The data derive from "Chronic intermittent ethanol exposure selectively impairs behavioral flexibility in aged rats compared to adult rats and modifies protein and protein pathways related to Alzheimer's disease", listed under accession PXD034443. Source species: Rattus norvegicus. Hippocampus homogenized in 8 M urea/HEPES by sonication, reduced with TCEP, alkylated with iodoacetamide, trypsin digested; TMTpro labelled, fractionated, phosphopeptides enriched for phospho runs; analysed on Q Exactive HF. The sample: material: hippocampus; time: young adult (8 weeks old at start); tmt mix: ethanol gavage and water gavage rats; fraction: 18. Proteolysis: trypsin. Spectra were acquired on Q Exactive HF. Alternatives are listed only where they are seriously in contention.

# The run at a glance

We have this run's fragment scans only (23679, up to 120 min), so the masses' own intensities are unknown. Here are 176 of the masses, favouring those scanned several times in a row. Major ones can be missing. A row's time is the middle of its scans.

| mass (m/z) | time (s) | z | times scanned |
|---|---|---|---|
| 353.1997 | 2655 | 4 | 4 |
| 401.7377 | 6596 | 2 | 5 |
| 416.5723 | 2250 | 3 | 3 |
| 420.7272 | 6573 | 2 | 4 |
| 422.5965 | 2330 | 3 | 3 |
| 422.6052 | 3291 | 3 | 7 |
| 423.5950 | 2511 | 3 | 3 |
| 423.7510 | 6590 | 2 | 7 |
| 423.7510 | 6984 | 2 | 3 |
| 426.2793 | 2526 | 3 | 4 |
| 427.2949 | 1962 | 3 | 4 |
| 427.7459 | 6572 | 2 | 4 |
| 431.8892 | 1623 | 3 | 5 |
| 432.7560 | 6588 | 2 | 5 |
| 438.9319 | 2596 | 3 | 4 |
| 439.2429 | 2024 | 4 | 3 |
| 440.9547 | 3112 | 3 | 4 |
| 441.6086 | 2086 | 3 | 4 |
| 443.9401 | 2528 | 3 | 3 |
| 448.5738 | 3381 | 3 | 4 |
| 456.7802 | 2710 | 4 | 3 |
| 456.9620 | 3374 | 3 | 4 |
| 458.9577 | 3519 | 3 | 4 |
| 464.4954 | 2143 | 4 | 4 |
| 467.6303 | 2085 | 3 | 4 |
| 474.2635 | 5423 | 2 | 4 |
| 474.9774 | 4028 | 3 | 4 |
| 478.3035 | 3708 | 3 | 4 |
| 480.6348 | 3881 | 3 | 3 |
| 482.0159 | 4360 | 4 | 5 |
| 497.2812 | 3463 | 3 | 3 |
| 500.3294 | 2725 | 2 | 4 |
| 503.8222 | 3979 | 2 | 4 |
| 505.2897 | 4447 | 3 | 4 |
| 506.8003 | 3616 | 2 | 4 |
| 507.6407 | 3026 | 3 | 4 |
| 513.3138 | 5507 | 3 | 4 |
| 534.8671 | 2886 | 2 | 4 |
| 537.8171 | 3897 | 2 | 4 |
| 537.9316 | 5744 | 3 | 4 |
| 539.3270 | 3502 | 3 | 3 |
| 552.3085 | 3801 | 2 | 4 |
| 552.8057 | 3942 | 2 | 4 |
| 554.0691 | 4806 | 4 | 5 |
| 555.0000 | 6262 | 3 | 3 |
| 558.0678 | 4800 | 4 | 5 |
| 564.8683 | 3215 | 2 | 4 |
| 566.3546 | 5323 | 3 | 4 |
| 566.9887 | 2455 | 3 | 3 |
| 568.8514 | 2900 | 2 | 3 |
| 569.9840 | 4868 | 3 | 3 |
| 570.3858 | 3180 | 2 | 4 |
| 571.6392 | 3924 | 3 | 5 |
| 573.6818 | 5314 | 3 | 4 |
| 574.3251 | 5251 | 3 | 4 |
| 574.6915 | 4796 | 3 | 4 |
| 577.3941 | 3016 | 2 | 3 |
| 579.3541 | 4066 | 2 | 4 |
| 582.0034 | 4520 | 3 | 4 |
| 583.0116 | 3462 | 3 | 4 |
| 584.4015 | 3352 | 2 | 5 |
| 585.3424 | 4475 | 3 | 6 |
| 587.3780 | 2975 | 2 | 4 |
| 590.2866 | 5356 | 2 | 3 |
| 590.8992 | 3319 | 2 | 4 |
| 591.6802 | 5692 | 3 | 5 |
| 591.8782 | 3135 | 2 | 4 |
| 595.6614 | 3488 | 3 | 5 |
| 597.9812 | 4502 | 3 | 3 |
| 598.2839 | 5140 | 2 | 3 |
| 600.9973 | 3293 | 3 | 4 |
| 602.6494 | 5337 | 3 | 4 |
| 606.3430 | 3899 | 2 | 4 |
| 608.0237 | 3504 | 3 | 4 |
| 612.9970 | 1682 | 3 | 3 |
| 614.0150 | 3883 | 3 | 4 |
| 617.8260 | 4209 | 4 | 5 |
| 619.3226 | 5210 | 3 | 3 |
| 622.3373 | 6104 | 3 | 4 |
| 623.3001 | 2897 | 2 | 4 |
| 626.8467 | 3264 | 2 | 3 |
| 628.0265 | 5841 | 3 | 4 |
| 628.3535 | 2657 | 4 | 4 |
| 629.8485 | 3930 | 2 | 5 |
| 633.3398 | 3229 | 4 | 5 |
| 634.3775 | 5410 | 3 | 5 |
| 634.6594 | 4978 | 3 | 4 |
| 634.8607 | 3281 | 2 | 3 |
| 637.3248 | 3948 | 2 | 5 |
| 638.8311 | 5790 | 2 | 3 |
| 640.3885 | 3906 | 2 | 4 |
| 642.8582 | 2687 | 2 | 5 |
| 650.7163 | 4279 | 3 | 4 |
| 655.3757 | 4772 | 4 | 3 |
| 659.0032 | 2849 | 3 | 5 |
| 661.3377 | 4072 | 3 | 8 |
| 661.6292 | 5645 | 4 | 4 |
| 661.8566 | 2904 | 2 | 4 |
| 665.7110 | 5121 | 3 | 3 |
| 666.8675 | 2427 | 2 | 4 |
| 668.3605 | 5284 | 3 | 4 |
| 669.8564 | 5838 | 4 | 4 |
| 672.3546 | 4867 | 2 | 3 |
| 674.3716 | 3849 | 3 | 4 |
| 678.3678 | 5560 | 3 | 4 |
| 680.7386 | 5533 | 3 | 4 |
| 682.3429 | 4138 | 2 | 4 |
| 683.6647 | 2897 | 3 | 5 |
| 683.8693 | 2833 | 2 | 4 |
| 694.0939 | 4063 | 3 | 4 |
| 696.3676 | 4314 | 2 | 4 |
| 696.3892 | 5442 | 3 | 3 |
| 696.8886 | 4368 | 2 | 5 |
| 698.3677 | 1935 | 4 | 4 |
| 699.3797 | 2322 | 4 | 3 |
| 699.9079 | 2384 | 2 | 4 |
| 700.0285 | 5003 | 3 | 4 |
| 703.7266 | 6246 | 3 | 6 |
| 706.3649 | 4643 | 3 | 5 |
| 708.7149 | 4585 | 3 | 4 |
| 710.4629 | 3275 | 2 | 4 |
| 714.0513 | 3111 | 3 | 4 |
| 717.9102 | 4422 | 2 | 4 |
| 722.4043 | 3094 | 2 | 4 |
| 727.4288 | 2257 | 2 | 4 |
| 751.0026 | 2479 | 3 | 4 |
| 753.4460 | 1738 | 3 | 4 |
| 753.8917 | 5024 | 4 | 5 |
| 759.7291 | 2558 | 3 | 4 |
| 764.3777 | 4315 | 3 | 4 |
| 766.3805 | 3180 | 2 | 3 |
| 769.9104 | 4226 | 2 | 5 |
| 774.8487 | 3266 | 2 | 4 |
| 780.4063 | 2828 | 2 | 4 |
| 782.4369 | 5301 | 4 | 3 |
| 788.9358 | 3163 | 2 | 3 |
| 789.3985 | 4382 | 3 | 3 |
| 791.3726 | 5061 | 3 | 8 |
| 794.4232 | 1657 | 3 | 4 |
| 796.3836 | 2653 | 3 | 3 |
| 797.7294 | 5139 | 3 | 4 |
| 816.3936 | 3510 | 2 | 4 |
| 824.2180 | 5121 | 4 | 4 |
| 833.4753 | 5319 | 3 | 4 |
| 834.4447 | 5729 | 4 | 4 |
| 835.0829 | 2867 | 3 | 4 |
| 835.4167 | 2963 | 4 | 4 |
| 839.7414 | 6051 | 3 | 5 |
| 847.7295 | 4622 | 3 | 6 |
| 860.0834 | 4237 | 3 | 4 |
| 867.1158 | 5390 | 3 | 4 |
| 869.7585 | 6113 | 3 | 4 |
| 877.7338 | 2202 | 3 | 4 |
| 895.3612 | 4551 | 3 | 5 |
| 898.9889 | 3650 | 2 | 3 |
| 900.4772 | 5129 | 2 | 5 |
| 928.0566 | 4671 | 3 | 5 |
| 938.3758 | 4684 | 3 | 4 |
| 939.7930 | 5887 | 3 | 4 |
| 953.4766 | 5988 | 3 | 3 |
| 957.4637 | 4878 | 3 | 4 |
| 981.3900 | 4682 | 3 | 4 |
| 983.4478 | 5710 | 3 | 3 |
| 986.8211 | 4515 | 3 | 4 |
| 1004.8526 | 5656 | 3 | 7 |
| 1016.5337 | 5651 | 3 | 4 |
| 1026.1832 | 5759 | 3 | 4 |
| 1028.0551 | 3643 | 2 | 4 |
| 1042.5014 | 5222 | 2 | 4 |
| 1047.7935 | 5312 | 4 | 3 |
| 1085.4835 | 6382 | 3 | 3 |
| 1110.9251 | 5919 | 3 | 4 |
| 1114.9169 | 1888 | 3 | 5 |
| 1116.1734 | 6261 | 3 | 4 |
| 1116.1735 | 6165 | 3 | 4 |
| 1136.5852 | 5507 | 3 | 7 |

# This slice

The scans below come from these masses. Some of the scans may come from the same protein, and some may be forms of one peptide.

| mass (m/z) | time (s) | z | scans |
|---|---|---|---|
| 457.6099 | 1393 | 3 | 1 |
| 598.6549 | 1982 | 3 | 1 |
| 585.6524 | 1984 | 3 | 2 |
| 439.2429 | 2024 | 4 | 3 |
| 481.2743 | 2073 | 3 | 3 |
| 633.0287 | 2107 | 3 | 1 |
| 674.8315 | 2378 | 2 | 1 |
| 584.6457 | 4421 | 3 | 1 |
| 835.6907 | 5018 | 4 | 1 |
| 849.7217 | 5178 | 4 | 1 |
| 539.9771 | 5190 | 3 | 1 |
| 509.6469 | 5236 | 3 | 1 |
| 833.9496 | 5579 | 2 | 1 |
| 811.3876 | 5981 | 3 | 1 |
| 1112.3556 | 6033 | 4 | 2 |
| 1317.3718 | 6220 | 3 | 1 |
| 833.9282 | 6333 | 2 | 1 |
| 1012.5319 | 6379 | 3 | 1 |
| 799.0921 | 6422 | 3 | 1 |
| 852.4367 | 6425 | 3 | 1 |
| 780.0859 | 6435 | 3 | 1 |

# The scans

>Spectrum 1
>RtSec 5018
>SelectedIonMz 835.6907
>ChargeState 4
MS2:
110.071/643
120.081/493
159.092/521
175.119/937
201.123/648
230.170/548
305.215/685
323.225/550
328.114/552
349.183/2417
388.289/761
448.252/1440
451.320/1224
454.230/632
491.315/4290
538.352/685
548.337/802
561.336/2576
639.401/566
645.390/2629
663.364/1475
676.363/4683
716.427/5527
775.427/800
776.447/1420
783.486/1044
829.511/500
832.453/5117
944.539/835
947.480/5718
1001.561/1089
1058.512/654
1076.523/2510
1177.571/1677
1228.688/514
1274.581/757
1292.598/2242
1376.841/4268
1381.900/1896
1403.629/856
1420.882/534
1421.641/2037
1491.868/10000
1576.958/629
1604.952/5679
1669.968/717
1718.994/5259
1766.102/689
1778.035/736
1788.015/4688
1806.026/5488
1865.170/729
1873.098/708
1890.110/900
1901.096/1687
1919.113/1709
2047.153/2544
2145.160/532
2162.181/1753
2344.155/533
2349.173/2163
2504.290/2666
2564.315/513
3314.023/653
Fragment ions:
  175.119 y1 +R
  349.183 y3 +SS
  448.252 y4 +V
  561.336 y5 +L
  676.363 y6 +D
  775.427 y7 +V
  832.453 y8 +G
  947.480 y9 +D
  1076.523 y10 +E
  1177.571 y11 +T
  1292.598 y12 +D
  1421.641 y13 +E
  491.315 b2 +(+304.21)-SV
  645.390 b4 +PG
  716.427 b5 +A
  829.511 b6 +L
  944.539 b7 +D
  1376.841 b8 +K(+304.21)
  1491.868 b9 +D
  1604.952 b10 +L
  1718.994 b11 +N
  1806.026 b12 +S
  1919.113 b13 +L
  1058.512 y10-H2O
  1274.581 y12-H2O
  1403.629 y13-H2O
  1788.015 b12-H2O
  1901.096 b13-H2O
  2145.160 b15-H2O
  1576.958 a10
  1778.035 a12
  201.123 int. SL
  454.230 int. PGALD
  548.337 int. DK(+304.21)
  663.364 int. DK(+304.21)D
  776.447 int. LDK(+304.21)D
  305.215 whole tag
Possible peptides:
* (+304.21)-SVPGALDK(+304.21)DLNSLEDTEDGVDLVSSR	99%

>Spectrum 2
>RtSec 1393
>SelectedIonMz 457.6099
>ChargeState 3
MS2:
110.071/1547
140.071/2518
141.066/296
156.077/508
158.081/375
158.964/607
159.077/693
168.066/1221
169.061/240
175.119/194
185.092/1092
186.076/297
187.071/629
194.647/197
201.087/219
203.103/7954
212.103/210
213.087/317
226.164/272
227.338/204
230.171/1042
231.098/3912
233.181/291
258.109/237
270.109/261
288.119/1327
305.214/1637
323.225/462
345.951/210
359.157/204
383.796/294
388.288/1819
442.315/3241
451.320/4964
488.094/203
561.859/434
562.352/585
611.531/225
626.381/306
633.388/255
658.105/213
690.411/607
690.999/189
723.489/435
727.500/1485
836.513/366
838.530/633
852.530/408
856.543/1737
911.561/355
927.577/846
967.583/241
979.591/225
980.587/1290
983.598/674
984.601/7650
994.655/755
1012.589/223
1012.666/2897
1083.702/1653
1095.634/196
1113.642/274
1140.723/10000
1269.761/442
Fragment ions:
  451.320 y1 +K(+304.21)
  226.164 y1++
  442.315 y2++ +K(+304.21)
  1012.666 y3 +E
  1083.702 y4 +A
  1140.723 y5 +G
  1269.761 y6 +E
  231.098 b2 +TE
  288.119 b3 +G
  359.157 b4 +A
  994.655 y3-H2O
  561.859 y5-H2O++
  562.352 y5-NH3++
  626.381 y6-H2O++
  213.087 b2-H2O
  270.109 b3-H2O
  203.103 a2
  159.077 int. EG-CO
  169.061 int. EG-H2O
  187.071 int. EG
  201.087 int. AE
  258.109 int. EGA
  633.388 int. AEK(+304.21)
  690.411 int. GAEK(+304.21)
  305.214 whole tag
Possible peptides:
* TEGAEK(+304.21)K(+304.21)	99%

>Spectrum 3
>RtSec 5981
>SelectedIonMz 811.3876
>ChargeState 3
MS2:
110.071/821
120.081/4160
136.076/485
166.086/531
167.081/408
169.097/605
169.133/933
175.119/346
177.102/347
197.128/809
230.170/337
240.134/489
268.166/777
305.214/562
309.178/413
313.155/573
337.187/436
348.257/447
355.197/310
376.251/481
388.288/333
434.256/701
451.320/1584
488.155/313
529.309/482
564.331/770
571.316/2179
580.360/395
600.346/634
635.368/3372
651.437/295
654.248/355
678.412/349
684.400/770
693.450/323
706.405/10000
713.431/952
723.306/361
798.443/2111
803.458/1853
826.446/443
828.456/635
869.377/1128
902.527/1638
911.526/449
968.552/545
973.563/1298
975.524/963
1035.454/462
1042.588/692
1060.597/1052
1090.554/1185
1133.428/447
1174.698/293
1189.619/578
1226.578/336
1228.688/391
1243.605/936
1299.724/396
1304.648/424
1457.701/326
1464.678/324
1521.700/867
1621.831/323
Fragment ions: none made
Possible peptides: unknown

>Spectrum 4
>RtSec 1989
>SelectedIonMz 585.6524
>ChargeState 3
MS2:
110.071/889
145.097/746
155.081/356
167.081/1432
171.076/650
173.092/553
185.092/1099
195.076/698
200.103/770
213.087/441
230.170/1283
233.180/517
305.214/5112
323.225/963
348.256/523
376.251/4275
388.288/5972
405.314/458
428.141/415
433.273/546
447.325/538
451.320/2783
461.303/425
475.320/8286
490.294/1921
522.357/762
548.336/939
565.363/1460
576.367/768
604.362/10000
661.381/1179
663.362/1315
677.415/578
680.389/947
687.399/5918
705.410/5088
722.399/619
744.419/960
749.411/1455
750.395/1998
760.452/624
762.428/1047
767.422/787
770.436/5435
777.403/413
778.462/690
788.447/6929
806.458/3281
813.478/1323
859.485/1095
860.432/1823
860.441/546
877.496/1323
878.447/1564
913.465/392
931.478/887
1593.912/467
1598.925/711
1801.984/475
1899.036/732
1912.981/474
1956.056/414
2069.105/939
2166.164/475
Fragment ions: none made
Possible peptides: no peptide assigned

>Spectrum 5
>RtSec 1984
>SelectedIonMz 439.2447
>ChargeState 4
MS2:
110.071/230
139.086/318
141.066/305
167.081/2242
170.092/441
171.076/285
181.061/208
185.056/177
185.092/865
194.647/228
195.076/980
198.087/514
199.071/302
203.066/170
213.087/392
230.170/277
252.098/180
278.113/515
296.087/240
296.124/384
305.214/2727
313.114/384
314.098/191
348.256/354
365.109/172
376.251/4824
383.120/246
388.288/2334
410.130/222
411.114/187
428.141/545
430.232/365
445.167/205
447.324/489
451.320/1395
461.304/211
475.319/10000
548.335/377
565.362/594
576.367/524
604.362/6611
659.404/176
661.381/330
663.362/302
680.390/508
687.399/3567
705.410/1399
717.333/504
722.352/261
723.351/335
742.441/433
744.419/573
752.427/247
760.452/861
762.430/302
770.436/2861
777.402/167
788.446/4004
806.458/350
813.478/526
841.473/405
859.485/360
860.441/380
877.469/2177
Fragment ions: none made
Possible peptides: unassigned

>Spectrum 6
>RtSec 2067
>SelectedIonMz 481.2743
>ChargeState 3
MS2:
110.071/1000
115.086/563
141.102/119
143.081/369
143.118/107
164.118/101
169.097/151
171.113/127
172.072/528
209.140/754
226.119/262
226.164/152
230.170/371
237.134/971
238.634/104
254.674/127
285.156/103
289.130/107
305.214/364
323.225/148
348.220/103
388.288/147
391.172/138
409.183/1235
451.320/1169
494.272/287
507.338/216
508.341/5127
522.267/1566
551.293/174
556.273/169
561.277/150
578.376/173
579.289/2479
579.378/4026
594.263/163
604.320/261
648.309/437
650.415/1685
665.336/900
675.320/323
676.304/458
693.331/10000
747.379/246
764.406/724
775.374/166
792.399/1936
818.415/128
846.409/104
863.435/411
Fragment ions:
  451.320 y1 +K(+304.21)
  226.164 y1++
  508.341 y2 +G
  254.674 y2++
  579.378 y3 +A
  650.415 y4 +A
  237.134 b2 +HV
  409.183 b4 +GD
  522.267 b5 +L
  579.289 b6 +G
  693.331 b7 +N
  792.399 b8 +V
  863.435 b9 +A
  391.172 b4-H2O
  561.277 b6-H2O
  675.320 b7-H2O
  676.304 b7-NH3
  775.374 b8-NH3
  846.409 b9-NH3
  209.140 a2
  494.272 a5
  551.293 a6
  665.336 a7
  764.406 a8
  115.086 int. AA-CO
  143.081 int. AA
  143.118 int. LG-CO
  171.113 int. LG
  172.072 int. GN
  285.156 int. LGN
  110.071 H immonium
  305.214 whole tag
Possible peptides:
* HVGDLGNVAAGK(+304.21)	99%

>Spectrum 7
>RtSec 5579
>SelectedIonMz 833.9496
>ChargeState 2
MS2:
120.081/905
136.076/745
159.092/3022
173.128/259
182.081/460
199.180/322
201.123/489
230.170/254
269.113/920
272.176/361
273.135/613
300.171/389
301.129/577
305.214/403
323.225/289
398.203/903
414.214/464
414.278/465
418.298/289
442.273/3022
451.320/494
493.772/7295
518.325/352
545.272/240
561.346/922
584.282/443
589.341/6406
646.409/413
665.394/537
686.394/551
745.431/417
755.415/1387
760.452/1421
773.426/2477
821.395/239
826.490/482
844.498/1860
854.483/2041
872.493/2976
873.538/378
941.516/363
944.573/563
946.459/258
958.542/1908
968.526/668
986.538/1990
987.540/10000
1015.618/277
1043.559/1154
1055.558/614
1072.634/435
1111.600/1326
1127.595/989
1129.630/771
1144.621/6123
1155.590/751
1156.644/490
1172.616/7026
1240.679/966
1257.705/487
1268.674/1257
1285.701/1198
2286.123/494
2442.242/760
Fragment ions:
  182.081 y1 +Y
  269.113 y2 +S
  442.273 b1 +(+304.21)-H
  589.341 b2 +F
  686.394 b3 +P
  773.426 b4 +S
  872.493 b5 +V
  986.538 b6 +N
  493.772 b6++
  1172.616 b7 +W
  1285.701 b8 +L
  755.415 b4-H2O
  854.483 b5-H2O
  968.526 b6-H2O
  1155.590 b7-NH3
  1268.674 b8-NH3
  414.278 a1
  561.346 a2
  745.431 a4
  844.498 a5
  958.542 a6
  1144.621 a7
  1257.705 a8
  173.128 int. IS-CO
  201.123 int. IS
  272.176 int. WL-CO
  273.135 int. NW-CO
  300.171 int. WL
  301.129 int. NW
  398.203 int. PSVN
  414.214 int. NWL
  584.282 int. PSVNW
  120.081 F immonium
  136.076 Y immonium
  159.092 W immonium
  305.214 whole tag
Possible peptides:
* (+304.21)-HFPSVNWLISY	99%

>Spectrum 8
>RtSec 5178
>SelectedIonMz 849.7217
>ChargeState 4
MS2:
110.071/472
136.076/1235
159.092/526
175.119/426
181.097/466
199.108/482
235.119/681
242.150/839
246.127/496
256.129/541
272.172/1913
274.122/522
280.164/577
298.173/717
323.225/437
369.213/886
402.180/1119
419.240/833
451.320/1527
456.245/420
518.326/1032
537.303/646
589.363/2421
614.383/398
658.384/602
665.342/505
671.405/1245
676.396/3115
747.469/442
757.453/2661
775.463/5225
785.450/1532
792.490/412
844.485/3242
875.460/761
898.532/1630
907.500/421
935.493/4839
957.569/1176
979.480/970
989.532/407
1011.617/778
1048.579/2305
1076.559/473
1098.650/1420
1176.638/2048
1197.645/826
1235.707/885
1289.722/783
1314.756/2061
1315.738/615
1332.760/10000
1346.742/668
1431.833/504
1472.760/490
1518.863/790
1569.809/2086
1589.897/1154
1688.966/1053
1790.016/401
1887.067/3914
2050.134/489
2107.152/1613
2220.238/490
Fragment ions:
  451.320 y1 +K(+304.21)
  614.383 y2 +Y
  671.405 y3 +G
  785.450 y4 +N
  898.532 y5 +I
  1011.617 y6 +I
  1098.650 y7 +S
  1235.707 y8 +H
  1332.760 y9 +P
  1431.833 y10 +V
  1518.863 y11 +S
  1589.897 y12 +A
  1688.966 y13 +V
  1790.016 y14 +T
  1887.067 y15 +P
  2050.134 y16 +Y
  2107.152 y17 +G
  2220.238 y18 +I
  907.500 y22+++
  518.326 b2 +(+304.21)-NV
  589.363 b3 +A
  676.396 b4 +S
  775.463 b5 +V
  935.493 b6 +C(+57.02)
  1048.579 b7 +L
  1176.638 b8 +Q
  1289.722 b9 +I
  1346.742 b10 +G
  1314.756 y9-H2O
  1315.738 y9-NH3
  658.384 b4-H2O
  757.453 b5-H2O
  747.469 a5
  181.097 int. PT-H2O
  199.108 int. PT
  235.119 int. PH
  242.150 int. LQ
  246.127 int. C(+57.02)L-CO
  274.122 int. C(+57.02)L
  369.213 int. PTVA
  402.180 int. C(+57.02)LQ
  456.245 int. PTVAS
  110.071 H immonium
  136.076 Y immonium
Possible peptides:
* (+304.21)-NVASVC(+57.02)LQIGYPTVASVPHSIINGYK(+304.21)	99%

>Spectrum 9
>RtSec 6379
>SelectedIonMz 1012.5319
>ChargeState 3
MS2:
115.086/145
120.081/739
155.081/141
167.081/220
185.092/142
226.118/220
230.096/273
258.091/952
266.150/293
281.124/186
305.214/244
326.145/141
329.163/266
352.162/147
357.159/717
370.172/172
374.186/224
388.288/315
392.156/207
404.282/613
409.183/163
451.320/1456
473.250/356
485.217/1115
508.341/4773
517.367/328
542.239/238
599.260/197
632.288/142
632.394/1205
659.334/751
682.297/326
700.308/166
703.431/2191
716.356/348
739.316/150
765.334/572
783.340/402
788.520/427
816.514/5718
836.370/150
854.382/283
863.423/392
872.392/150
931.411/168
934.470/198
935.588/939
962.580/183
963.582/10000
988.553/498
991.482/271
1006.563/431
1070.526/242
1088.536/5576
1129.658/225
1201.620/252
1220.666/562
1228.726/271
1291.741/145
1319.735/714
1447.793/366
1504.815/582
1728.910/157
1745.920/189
Fragment ions:
  451.320 y1 +K(+304.21)
  508.341 y2 +G
  659.334 y3 +C(+47.98)
  716.356 y4 +G
  863.423 y5 +F
  934.470 y6 +A
  991.482 y7 +G
  1088.536 y8 +P
  1201.620 y9 +I
  404.282 b1 +(+304.21)-V
  517.367 b2 +L
  632.394 b3 +D
  703.431 b4 +A
  816.514 b5 +L
  963.582 b6 +F
  1220.666 b8 +PC(+57.02)
  1319.735 b9 +V
  1447.793 b10 +Q
  1504.815 b11 +G
  1745.920 b14-H2O
  788.520 a5
  935.588 a6
  1291.741 a9
  155.081 int. PG
  226.118 int. PGA
  230.096 int. PC(+57.02)-CO
  258.091 int. PC(+57.02)
  357.159 int. PC(+57.02)V
  485.217 int. PC(+57.02)VQ
  542.239 int. PC(+57.02)VQG
  599.260 int. PC(+57.02)VQGG
  120.081 F immonium
  305.214 whole tag
Possible peptides:
* (+304.21)-VLDALFPC(+57.02)VQGGTTAIPGAFGC(+47.98)GK(+304.21)	90%

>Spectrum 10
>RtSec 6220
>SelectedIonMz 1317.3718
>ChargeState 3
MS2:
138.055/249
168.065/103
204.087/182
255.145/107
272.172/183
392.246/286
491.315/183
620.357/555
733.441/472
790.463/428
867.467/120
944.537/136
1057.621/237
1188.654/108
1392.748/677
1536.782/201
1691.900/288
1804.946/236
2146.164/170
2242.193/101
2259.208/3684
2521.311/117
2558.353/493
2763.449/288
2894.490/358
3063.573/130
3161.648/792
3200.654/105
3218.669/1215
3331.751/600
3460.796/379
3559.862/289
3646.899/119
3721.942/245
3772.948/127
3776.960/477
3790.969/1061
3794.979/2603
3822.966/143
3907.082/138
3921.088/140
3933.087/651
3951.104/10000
Fragment ions:
  272.172 y2 +PR
  1392.748 y12
  1804.946 y16
  2259.208 y20
  2521.311 y22 +FD
  3063.573 y28
  392.246 b1 +(+304.21)-S
  491.315 b2 +V
  620.357 b3 +E
  733.441 b4 +L
  790.463 b5 +G
  944.537 b7 +PG
  1057.621 b8 +I
  1188.654 b9 +M
  1691.900 b14
  2146.164 b18
  2558.353 b22
  255.145 y2-NH3
  2242.193 y20-NH3
  3200.654 y30-NH3
Possible peptides:
* (+304.21)-SVELGPGIMGAIFDGIQRPLSDISSQTQSIYIPR	90%

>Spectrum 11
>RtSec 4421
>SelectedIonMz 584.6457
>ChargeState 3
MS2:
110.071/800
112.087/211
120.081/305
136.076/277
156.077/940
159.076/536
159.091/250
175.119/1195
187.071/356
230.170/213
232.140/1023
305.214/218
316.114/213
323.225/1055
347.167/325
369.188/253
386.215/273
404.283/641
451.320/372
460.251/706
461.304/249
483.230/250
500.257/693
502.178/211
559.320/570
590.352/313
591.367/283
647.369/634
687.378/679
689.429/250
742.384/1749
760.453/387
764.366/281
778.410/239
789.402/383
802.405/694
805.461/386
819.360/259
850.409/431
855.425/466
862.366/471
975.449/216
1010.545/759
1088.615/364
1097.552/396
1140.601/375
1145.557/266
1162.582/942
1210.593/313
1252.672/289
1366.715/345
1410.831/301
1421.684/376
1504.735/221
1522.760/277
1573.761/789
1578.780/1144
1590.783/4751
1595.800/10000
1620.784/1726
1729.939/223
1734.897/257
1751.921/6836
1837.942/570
Fragment ions:
  175.119 y1 +R
  386.215 y3 +PN
  500.257 y4 +N
  742.384 y6 +IE
  1162.582 y10
  461.304 b2 +(+304.21)-GV
  590.352 b3 +E
  647.369 b4 +G
  760.453 b5 +L
  1010.545 b7 +ID(+21.98)
  1252.672 b9 +IE
  1366.715 b10 +N
  369.188 y3-NH3
  483.230 y4-NH3
  862.366 y7-NH3
  975.449 y8-NH3
  1145.557 y10-NH3
  1751.921 precursor
  112.087 R-NH3 immonium
  305.214 whole tag
Possible peptides:
* (+304.21)-GVEGLIDIENPNR + a sodium ion in place of a proton (+21.982 Da) (site open)	90%

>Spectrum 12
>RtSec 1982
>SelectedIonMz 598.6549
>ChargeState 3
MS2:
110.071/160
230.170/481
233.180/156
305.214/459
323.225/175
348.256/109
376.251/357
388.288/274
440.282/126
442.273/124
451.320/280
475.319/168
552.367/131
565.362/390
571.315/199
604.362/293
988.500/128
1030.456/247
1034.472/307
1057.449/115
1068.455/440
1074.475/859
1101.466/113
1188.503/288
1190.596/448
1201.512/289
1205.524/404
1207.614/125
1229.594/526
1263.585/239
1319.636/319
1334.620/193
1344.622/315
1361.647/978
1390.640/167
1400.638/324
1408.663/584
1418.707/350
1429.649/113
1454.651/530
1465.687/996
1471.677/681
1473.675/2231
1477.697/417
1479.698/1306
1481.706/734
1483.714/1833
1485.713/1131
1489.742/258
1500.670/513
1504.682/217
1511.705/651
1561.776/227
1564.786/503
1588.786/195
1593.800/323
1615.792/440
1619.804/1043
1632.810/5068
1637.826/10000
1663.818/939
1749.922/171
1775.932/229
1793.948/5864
Fragment ions:
  451.320 y1 +K(+304.21)
  565.362 y2 +N
  988.500 y6
  1190.596 y8 +TT
  1319.636 y9 +E
  1418.707 y10 +V
  376.251 b1 +(+304.21)-A
  475.319 b2 +V
  604.362 b3 +E
  1229.594 b9
  348.256 a1
  1793.948 precursor
  305.214 whole tag
Possible peptides:
* (+304.21)-AVETTAQSDNK(+304.21) + a sodium ion in place of a proton (+21.982 Da) (site open)	40%

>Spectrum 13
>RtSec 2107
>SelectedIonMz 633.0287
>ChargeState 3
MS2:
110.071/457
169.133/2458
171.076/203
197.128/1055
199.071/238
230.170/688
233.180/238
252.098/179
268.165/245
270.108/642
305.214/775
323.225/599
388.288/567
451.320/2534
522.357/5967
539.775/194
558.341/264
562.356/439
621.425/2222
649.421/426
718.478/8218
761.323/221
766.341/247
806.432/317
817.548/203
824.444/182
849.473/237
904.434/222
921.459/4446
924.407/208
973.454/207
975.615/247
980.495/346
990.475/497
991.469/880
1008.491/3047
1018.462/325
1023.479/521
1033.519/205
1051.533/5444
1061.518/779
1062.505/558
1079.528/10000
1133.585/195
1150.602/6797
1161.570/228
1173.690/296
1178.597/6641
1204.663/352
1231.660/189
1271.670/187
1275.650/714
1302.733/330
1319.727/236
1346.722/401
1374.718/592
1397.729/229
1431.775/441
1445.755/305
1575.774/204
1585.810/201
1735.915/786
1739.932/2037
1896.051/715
Fragment ions:
  451.320 y1 +K(+304.21)
  522.357 y2 +A
  621.425 y3 +V
  718.478 y4 +P
  817.548 y5 +V
  975.615 y7 +SA
  806.432 b4
  921.459 b5 +D
  1008.491 b6 +S
  1079.528 b7 +A
  1178.597 b8 +V
  1275.650 b9 +P
  1374.718 b10 +V
  1445.755 b11 +A
  904.434 b5-NH3
  990.475 b6-H2O
  991.469 b6-NH3
  1061.518 b7-H2O
  1062.505 b7-NH3
  1161.570 b8-NH3
  980.495 a6
  1051.533 a7
  1150.602 a8
  1346.722 a10
  169.133 int. VP-CO
  197.128 int. VP
  268.165 int. AVP
  305.214 whole tag
Possible peptides:
* (+304.21)-RSEEDSAVPVAK(+304.21) with an M+1 precursor	99%

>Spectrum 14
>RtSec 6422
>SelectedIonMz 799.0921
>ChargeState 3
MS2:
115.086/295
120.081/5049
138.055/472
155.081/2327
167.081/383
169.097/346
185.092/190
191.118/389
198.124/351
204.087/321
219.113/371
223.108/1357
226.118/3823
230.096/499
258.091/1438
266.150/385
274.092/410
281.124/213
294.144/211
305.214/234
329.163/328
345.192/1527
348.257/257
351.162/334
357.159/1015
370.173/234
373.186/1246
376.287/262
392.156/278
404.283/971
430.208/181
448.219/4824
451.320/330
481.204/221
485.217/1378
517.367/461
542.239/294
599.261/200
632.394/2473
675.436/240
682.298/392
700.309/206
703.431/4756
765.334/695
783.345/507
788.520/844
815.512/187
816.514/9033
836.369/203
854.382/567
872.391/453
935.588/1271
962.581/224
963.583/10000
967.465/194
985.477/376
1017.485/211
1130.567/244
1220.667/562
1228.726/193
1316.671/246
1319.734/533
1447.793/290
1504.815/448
Compared with scan 9, this peptide measures about 640.32 Da lighter. Shared peaks include that scan's b3, b4, b5, b6, b8, b9, b10 and b11. Moved by the same mass: scan 9's y5 to 223.108 (y2 here), y6 to 294.144 (y3 here), y7 to 351.162 (y4 here), y8 to 448.219 (y5 here).
Fragment ions:
  223.108 y2 +FG
  294.144 y3 +A
  351.162 y4 +G
  448.219 y5 +P
  404.283 b1 +(+304.21)-V
  517.367 b2 +L
  632.394 b3 +D
  703.431 b4 +A
  816.514 b5 +L
  963.583 b6 +F
  1220.667 b8 +PC(+57.02)
  1319.734 b9 +V
  1447.793 b10 +Q
  1504.815 b11 +G
  376.287 a1
  675.436 a4
  788.520 a5
  935.588 a6
  155.081 int. PG
  191.118 int. AF-CO
  219.113 int. AF
  226.118 int. PGA
  230.096 int. PC(+57.02)-CO
  258.091 int. PC(+57.02)
  357.159 int. PC(+57.02)V
  373.186 int. PGAF
  485.217 int. PC(+57.02)VQ
  542.239 int. PC(+57.02)VQG
  599.261 int. PC(+57.02)VQGG
  120.081 F immonium
  305.214 whole tag
Possible peptides:
* (+304.21)-VLDALFPC(+57.02)VQGGTTAIPGAFG	99%

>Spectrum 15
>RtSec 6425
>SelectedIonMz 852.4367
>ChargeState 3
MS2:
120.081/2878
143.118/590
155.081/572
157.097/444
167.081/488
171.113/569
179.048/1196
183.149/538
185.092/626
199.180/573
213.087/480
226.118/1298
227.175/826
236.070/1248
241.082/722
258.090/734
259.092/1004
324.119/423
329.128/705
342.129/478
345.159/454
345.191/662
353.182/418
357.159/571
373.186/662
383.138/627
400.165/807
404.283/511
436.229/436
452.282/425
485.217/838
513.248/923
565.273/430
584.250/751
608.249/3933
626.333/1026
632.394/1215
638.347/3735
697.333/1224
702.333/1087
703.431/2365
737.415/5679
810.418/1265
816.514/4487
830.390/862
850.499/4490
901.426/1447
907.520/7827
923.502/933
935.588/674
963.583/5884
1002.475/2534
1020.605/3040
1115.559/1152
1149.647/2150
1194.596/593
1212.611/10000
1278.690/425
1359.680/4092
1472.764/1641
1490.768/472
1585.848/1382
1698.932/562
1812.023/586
Against scan 14, the neutral mass is about 160.03 Da heavier. The peaks in common include scan 14's b1, b3, b4, b5 and b6. Shifted by that mass: scan 14's y2 to 383.138 (y3 here), y5 to 608.249 (y6 here).
Fragment ions:
  179.048 y1 +C(+57.02)
  236.070 y2 +G
  383.138 y3 +F
  608.249 y6 +PGA
  404.283 b1 +(+304.21)-V
  632.394 b3 +LD
  703.431 b4 +A
  816.514 b5 +L
  963.583 b6 +F
  935.588 a6
  226.118 int. PGA
  357.159 int. PC(+57.02)V
  373.186 int. PGAF
  485.217 int. PC(+57.02)VQ
  120.081 F immonium
Possible peptides:
* (+304.21)-VLDALFPC(+57.02)VQGGTTAIPGAFGC(+57.02)	90%

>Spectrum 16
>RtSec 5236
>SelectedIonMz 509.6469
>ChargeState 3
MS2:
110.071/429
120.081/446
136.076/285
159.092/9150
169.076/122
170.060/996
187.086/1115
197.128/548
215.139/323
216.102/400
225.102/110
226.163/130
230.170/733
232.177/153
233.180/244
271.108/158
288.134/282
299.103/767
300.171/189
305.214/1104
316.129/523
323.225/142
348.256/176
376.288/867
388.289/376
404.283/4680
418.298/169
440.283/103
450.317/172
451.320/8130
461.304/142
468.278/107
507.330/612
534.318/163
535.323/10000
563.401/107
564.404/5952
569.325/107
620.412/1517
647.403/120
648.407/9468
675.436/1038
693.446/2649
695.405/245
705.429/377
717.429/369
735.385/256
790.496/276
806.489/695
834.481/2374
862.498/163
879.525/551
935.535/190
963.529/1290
Fragment ions:
  451.320 y1 +K(+304.21)
  226.163 y1++
  564.404 y2 +L
  693.446 y3 +E
  879.525 y4 +W
  404.283 b1 +(+304.21)-V
  535.323 b2 +M
  648.407 b3 +I
  834.481 b4 +W
  963.529 b5 +E
  675.436 y3-H2O
  862.498 y4-NH3
  376.288 a1
  507.330 a2
  620.412 a3
  806.489 a4
  935.535 a5
  288.134 int. WE-CO
  300.171 int. IW
  316.129 int. WE
  159.092 W immonium
  305.214 whole tag
Possible peptides:
* (+304.21)-VMIWELK(+304.21)	98%

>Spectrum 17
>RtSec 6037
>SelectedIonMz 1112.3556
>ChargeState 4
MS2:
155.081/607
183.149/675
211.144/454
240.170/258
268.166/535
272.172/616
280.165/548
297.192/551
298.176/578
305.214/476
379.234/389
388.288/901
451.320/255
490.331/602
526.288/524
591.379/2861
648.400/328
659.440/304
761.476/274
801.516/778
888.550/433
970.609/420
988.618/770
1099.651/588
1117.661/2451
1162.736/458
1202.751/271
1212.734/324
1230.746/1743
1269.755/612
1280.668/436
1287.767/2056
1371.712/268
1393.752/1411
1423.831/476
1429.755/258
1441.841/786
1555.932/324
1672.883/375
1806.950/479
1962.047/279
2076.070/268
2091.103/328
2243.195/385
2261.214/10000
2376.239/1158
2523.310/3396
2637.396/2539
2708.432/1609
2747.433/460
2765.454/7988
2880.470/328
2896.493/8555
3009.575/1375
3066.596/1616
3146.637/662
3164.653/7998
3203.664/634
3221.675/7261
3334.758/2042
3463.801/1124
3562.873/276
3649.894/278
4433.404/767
Fragment ions:
  272.172 y2 +PR
  591.379 b3 +TGK(+304.21)
  801.516 b5 +PL
  888.550 b6 +S
  1099.651 b8-NH3
  1212.734 b9-NH3
  1269.755 b10-NH3
  1423.831 b12-NH3
  305.214 whole tag
Possible peptides:
* TGK(+304.21)PLSVELGPGIMGAIFDGIQRPLSDISSQTQSIYIPR	60%

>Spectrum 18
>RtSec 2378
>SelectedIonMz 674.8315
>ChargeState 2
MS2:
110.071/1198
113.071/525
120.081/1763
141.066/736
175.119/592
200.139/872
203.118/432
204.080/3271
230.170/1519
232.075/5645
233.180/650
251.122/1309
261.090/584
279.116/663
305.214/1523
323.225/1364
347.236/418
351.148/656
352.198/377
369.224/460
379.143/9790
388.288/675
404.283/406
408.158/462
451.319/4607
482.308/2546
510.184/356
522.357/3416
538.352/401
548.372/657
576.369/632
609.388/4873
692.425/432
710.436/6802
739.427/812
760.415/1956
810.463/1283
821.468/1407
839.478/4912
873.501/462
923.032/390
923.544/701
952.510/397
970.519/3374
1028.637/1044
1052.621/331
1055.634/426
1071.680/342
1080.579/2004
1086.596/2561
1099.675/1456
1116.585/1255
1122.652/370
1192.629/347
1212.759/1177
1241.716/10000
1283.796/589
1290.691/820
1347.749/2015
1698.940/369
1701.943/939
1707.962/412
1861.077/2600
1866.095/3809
Fragment ions:
  451.319 y1 +K(+304.21)
  522.357 y2 +A
  609.388 y3 +S
  710.436 y4 +T
  839.478 y5 +E
  970.519 y6 +M
  232.075 b2 +C(+57.02)A
  379.143 b3 +F
  510.184 b4 +M
  692.425 y4-H2O
  821.468 y5-H2O
  952.510 y6-H2O
  204.080 a2
  351.148 a3
  251.122 int. FM-CO
  261.090 int. ME
  279.116 int. FM
  408.158 int. FME
  120.081 F immonium
  305.214 whole tag
Possible peptides:
* C(+57.02)AFMETSAK(+304.21)	99%

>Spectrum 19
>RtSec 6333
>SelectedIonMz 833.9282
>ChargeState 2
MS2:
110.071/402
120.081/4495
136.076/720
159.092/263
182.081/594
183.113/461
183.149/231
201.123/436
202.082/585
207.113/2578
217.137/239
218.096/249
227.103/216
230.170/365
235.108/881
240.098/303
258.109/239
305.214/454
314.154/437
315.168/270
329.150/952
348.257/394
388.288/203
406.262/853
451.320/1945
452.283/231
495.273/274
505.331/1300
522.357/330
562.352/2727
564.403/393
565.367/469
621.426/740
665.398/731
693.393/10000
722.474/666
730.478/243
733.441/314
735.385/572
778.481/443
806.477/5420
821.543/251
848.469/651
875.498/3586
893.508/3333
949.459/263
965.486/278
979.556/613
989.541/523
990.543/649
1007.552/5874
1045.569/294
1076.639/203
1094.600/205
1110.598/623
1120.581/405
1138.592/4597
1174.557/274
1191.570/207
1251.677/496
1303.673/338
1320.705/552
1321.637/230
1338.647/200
Fragment ions:
  182.081 y1 +Y
  329.150 y2 +F
  406.262 b1 +(+304.21)-T
  505.331 b2 +V
  562.352 b3 +G
  693.393 b4 +M
  806.477 b5 +L
  893.508 b6 +S
  1007.552 b7 +N
  1138.592 b8 +M
  1251.677 b9 +I
  875.498 b6-H2O
  989.541 b7-H2O
  1120.581 b8-H2O
  1320.705 b10-H2O
  665.398 a4
  778.481 a5
  979.556 a7
  1110.598 a8
  183.113 int. LS-H2O
  201.123 int. LS
  202.082 int. SN
  207.113 int. SF-CO
  235.108 int. SF
  315.168 int. LSN
  120.081 F immonium
  136.076 Y immonium
  305.214 whole tag
  990.543 b7-H2O 13C
Possible peptides:
* (+304.21)-TVGMLSNMISFY	99%

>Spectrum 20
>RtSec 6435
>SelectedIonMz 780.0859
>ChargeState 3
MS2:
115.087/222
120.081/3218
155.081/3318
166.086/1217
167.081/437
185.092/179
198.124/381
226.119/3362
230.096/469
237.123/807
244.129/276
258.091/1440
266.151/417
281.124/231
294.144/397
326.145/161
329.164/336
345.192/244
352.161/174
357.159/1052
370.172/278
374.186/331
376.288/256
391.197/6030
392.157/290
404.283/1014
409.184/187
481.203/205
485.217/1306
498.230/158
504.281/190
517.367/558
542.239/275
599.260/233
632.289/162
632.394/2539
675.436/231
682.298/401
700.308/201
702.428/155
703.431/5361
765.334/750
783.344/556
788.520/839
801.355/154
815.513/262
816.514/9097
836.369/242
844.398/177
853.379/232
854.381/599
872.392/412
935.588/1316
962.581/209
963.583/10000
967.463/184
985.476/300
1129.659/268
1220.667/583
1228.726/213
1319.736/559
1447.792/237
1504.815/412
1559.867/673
Relative to scan 14, the neutral mass is about 57.02 Da lighter. The peaks in common include scan 14's b3, b4, b5, b6, b8, b9, b10 and b11. Moved by the same mass: that scan's y2 to 166.086 (y1 here), y3 to 237.123 (y2 here), y4 to 294.144 (y3 here), y5 to 391.197 (y4 here).
Fragment ions:
  166.086 y1 +F
  237.123 y2 +A
  294.144 y3 +G
  391.197 y4 +P
  504.281 y5 +I
  404.283 b1 +(+304.21)-V
  517.367 b2 +L
  632.394 b3 +D
  703.431 b4 +A
  816.514 b5 +L
  963.583 b6 +F
  1220.667 b8 +PC(+57.02)
  1319.736 b9 +V
  1447.792 b10 +Q
  1504.815 b11 +G
  376.288 a1
  675.436 a4
  788.520 a5
  935.588 a6
  155.081 int. PG
  226.119 int. PGA
  230.096 int. PC(+57.02)-CO
  258.091 int. PC(+57.02)
  357.159 int. PC(+57.02)V
  485.217 int. PC(+57.02)VQ
  542.239 int. PC(+57.02)VQG
  599.260 int. PC(+57.02)VQGG
  120.081 F immonium
Possible peptides:
* (+304.21)-VLDALFPC(+57.02)VQGGTTAIPGAF	99%

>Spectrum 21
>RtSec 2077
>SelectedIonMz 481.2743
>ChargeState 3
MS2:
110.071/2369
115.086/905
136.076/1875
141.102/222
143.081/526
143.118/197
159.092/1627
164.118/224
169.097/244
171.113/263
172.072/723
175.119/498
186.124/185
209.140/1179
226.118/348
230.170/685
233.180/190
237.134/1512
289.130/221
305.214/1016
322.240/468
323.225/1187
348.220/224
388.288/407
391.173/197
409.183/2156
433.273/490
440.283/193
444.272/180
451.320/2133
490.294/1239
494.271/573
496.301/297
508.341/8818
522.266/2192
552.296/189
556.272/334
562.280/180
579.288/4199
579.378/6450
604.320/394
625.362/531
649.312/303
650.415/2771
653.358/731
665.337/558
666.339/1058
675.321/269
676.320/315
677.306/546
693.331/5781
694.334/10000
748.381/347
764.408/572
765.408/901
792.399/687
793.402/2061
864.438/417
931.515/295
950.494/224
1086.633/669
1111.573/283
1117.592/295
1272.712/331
Same precursor as scan 6 and at about the same time. Shared peaks include scan 6's b5, b6, b7, b8, y1, y2, y3 and y4.
Fragment ions:
  451.320 y1 +K(+304.21)
  508.341 y2 +G
  579.378 y3 +A
  650.415 y4 +A
  237.134 b2 +HV
  409.183 b4 +GD
  522.266 b5 +L
  579.288 b6 +G
  693.331 b7 +N
  792.399 b8 +V
  391.173 b4-H2O
  675.321 b7-H2O
  209.140 a2
  494.271 a5
  665.337 a7
  764.408 a8
  115.086 int. AA-CO
  143.081 int. AA
  143.118 int. LG-CO
  171.113 int. LG
  172.072 int. GN
  110.071 H immonium
  305.214 whole tag
Possible peptides:
* HVGDLGNVAAGK(+304.21)	99%

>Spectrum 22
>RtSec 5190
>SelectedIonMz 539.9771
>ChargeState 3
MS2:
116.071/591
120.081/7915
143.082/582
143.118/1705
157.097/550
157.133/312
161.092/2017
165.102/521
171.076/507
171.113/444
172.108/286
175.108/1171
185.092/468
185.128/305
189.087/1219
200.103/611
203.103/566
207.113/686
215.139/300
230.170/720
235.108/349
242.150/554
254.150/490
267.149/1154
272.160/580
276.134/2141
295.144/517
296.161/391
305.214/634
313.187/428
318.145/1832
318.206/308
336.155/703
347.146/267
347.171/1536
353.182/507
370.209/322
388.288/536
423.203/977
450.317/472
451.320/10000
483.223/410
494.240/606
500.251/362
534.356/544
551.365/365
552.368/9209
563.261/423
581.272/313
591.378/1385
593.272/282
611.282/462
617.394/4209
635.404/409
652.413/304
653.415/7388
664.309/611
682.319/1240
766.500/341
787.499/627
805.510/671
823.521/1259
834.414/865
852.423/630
Fragment ions:
  451.320 y1 +K(+304.21)
  552.368 y2 +T
  653.415 y3 +T
  766.500 y4 +I
  823.521 y5 +G
  189.087 b2 +TS
  336.155 b3 +F
  483.223 b4 +F
  611.282 b5 +Q
  682.319 b6 +A
  852.423 b8 +LG
  534.356 y2-H2O
  635.404 y3-H2O
  318.206 y3-H2O++
  805.510 y5-H2O
  171.076 b2-H2O
  318.145 b3-H2O
  593.272 b5-H2O
  664.309 b6-H2O
  834.414 b8-H2O
  161.092 a2
  143.118 int. LG-CO
  157.133 int. AL-CO
  171.113 int. LG
  172.108 int. QA-CO
  175.108 int. TT-CO
  185.092 int. TT-H2O
  185.128 int. AL
  200.103 int. QA
  203.103 int. TT
  207.113 int. SF-CO
  215.139 int. IT
  235.108 int. SF
  242.150 int. ALG
  254.150 int. GIT-H2O
  267.149 int. FF-CO
  272.160 int. GIT
  276.134 int. FQ
  295.144 int. FF
  313.187 int. QAL
  347.171 int. FQA
  370.209 int. QALG
  423.203 int. FFQ
  494.240 int. FFQA
  120.081 F immonium
  305.214 whole tag
Possible peptides:
* TSFFQALGITTK(+304.21)	99%

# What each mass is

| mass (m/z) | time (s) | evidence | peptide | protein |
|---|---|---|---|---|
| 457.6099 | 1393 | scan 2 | TEGAEK(+304.21)K(+304.21) | Ywhaz |
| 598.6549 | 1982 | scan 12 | (+304.21)-AVETTAQSDNK(+304.21) + a sodium ion in place of a proton (+21.982 Da) (site open) (only a guess) | Atp6v1a, if the peptide is right |
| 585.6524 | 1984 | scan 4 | unlabelled | - |
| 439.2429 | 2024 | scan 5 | unlabelled | - |
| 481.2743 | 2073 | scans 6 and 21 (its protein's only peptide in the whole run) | HVGDLGNVAAGK(+304.21) | Sod1 (rests on one peptide) |
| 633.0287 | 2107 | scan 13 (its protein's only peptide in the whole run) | (+304.21)-RSEEDSAVPVAK(+304.21) with an M+1 precursor | Wbp11 (rests on one peptide) |
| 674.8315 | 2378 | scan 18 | C(+57.02)AFMETSAK(+304.21) | Diras2 |
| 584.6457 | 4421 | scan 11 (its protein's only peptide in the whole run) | (+304.21)-GVEGLIDIENPNR with a sodium ion in place of a proton (+21.982 Da) (unlocalised) | Pdap1 (rests on one peptide) |
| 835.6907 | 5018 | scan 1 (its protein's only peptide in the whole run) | (+304.21)-SVPGALDK(+304.21)DLNSLEDTEDGVDLVSSR | Sytl5 (rests on one peptide) |
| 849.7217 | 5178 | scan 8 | (+304.21)-NVASVC(+57.02)LQIGYPTVASVPHSIINGYK(+304.21) | Rplp0 |
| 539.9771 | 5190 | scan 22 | TSFFQALGITTK(+304.21) | Rplp0 |
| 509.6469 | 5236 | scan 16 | (+304.21)-VMIWELK(+304.21) | Wdr11 |
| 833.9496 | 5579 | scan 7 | (+304.21)-HFPSVNWLISY | Atp6v1a |
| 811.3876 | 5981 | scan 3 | unlabelled | - |
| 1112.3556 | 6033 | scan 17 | TGK(+304.21)PLSVELGPGIMGAIFDGIQRPLSDISSQTQSIYIPR (uncertain) | Atp6v1a, if the peptide is right |
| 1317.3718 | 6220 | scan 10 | (+304.21)-SVELGPGIMGAIFDGIQRPLSDISSQTQSIYIPR | Atp6v1a |
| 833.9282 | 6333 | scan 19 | (+304.21)-TVGMLSNMISFY | Atp6v1a |
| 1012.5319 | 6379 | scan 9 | (+304.21)-VLDALFPC(+57.02)VQGGTTAIPGAFGC(+47.98)GK(+304.21) | Atp6v1a |
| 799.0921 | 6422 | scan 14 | (+304.21)-VLDALFPC(+57.02)VQGGTTAIPGAFG | Atp6v1a |
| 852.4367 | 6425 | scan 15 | (+304.21)-VLDALFPC(+57.02)VQGGTTAIPGAFGC(+57.02) | Atp6v1a |
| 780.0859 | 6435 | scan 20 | (+304.21)-VLDALFPC(+57.02)VQGGTTAIPGAF | Atp6v1a |

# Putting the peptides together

- Scans 7, 9, 10, 14, 15, 19 and 20: 7 peptides of V-type proton ATPase catalytic subunit A (Atp6v1a, A0A1W2Q641). These scans cover residues 133-166, 279-302, 490-500 and 583-594 of its 663 residues. Scans 12 and 17 may belong here too.
- Scans 8 and 22: 2 peptides of Large ribosomal subunit protein uL10 (Rplp0, P19945). These scans cover residues 135-146 and 221-246 of its 317 residues.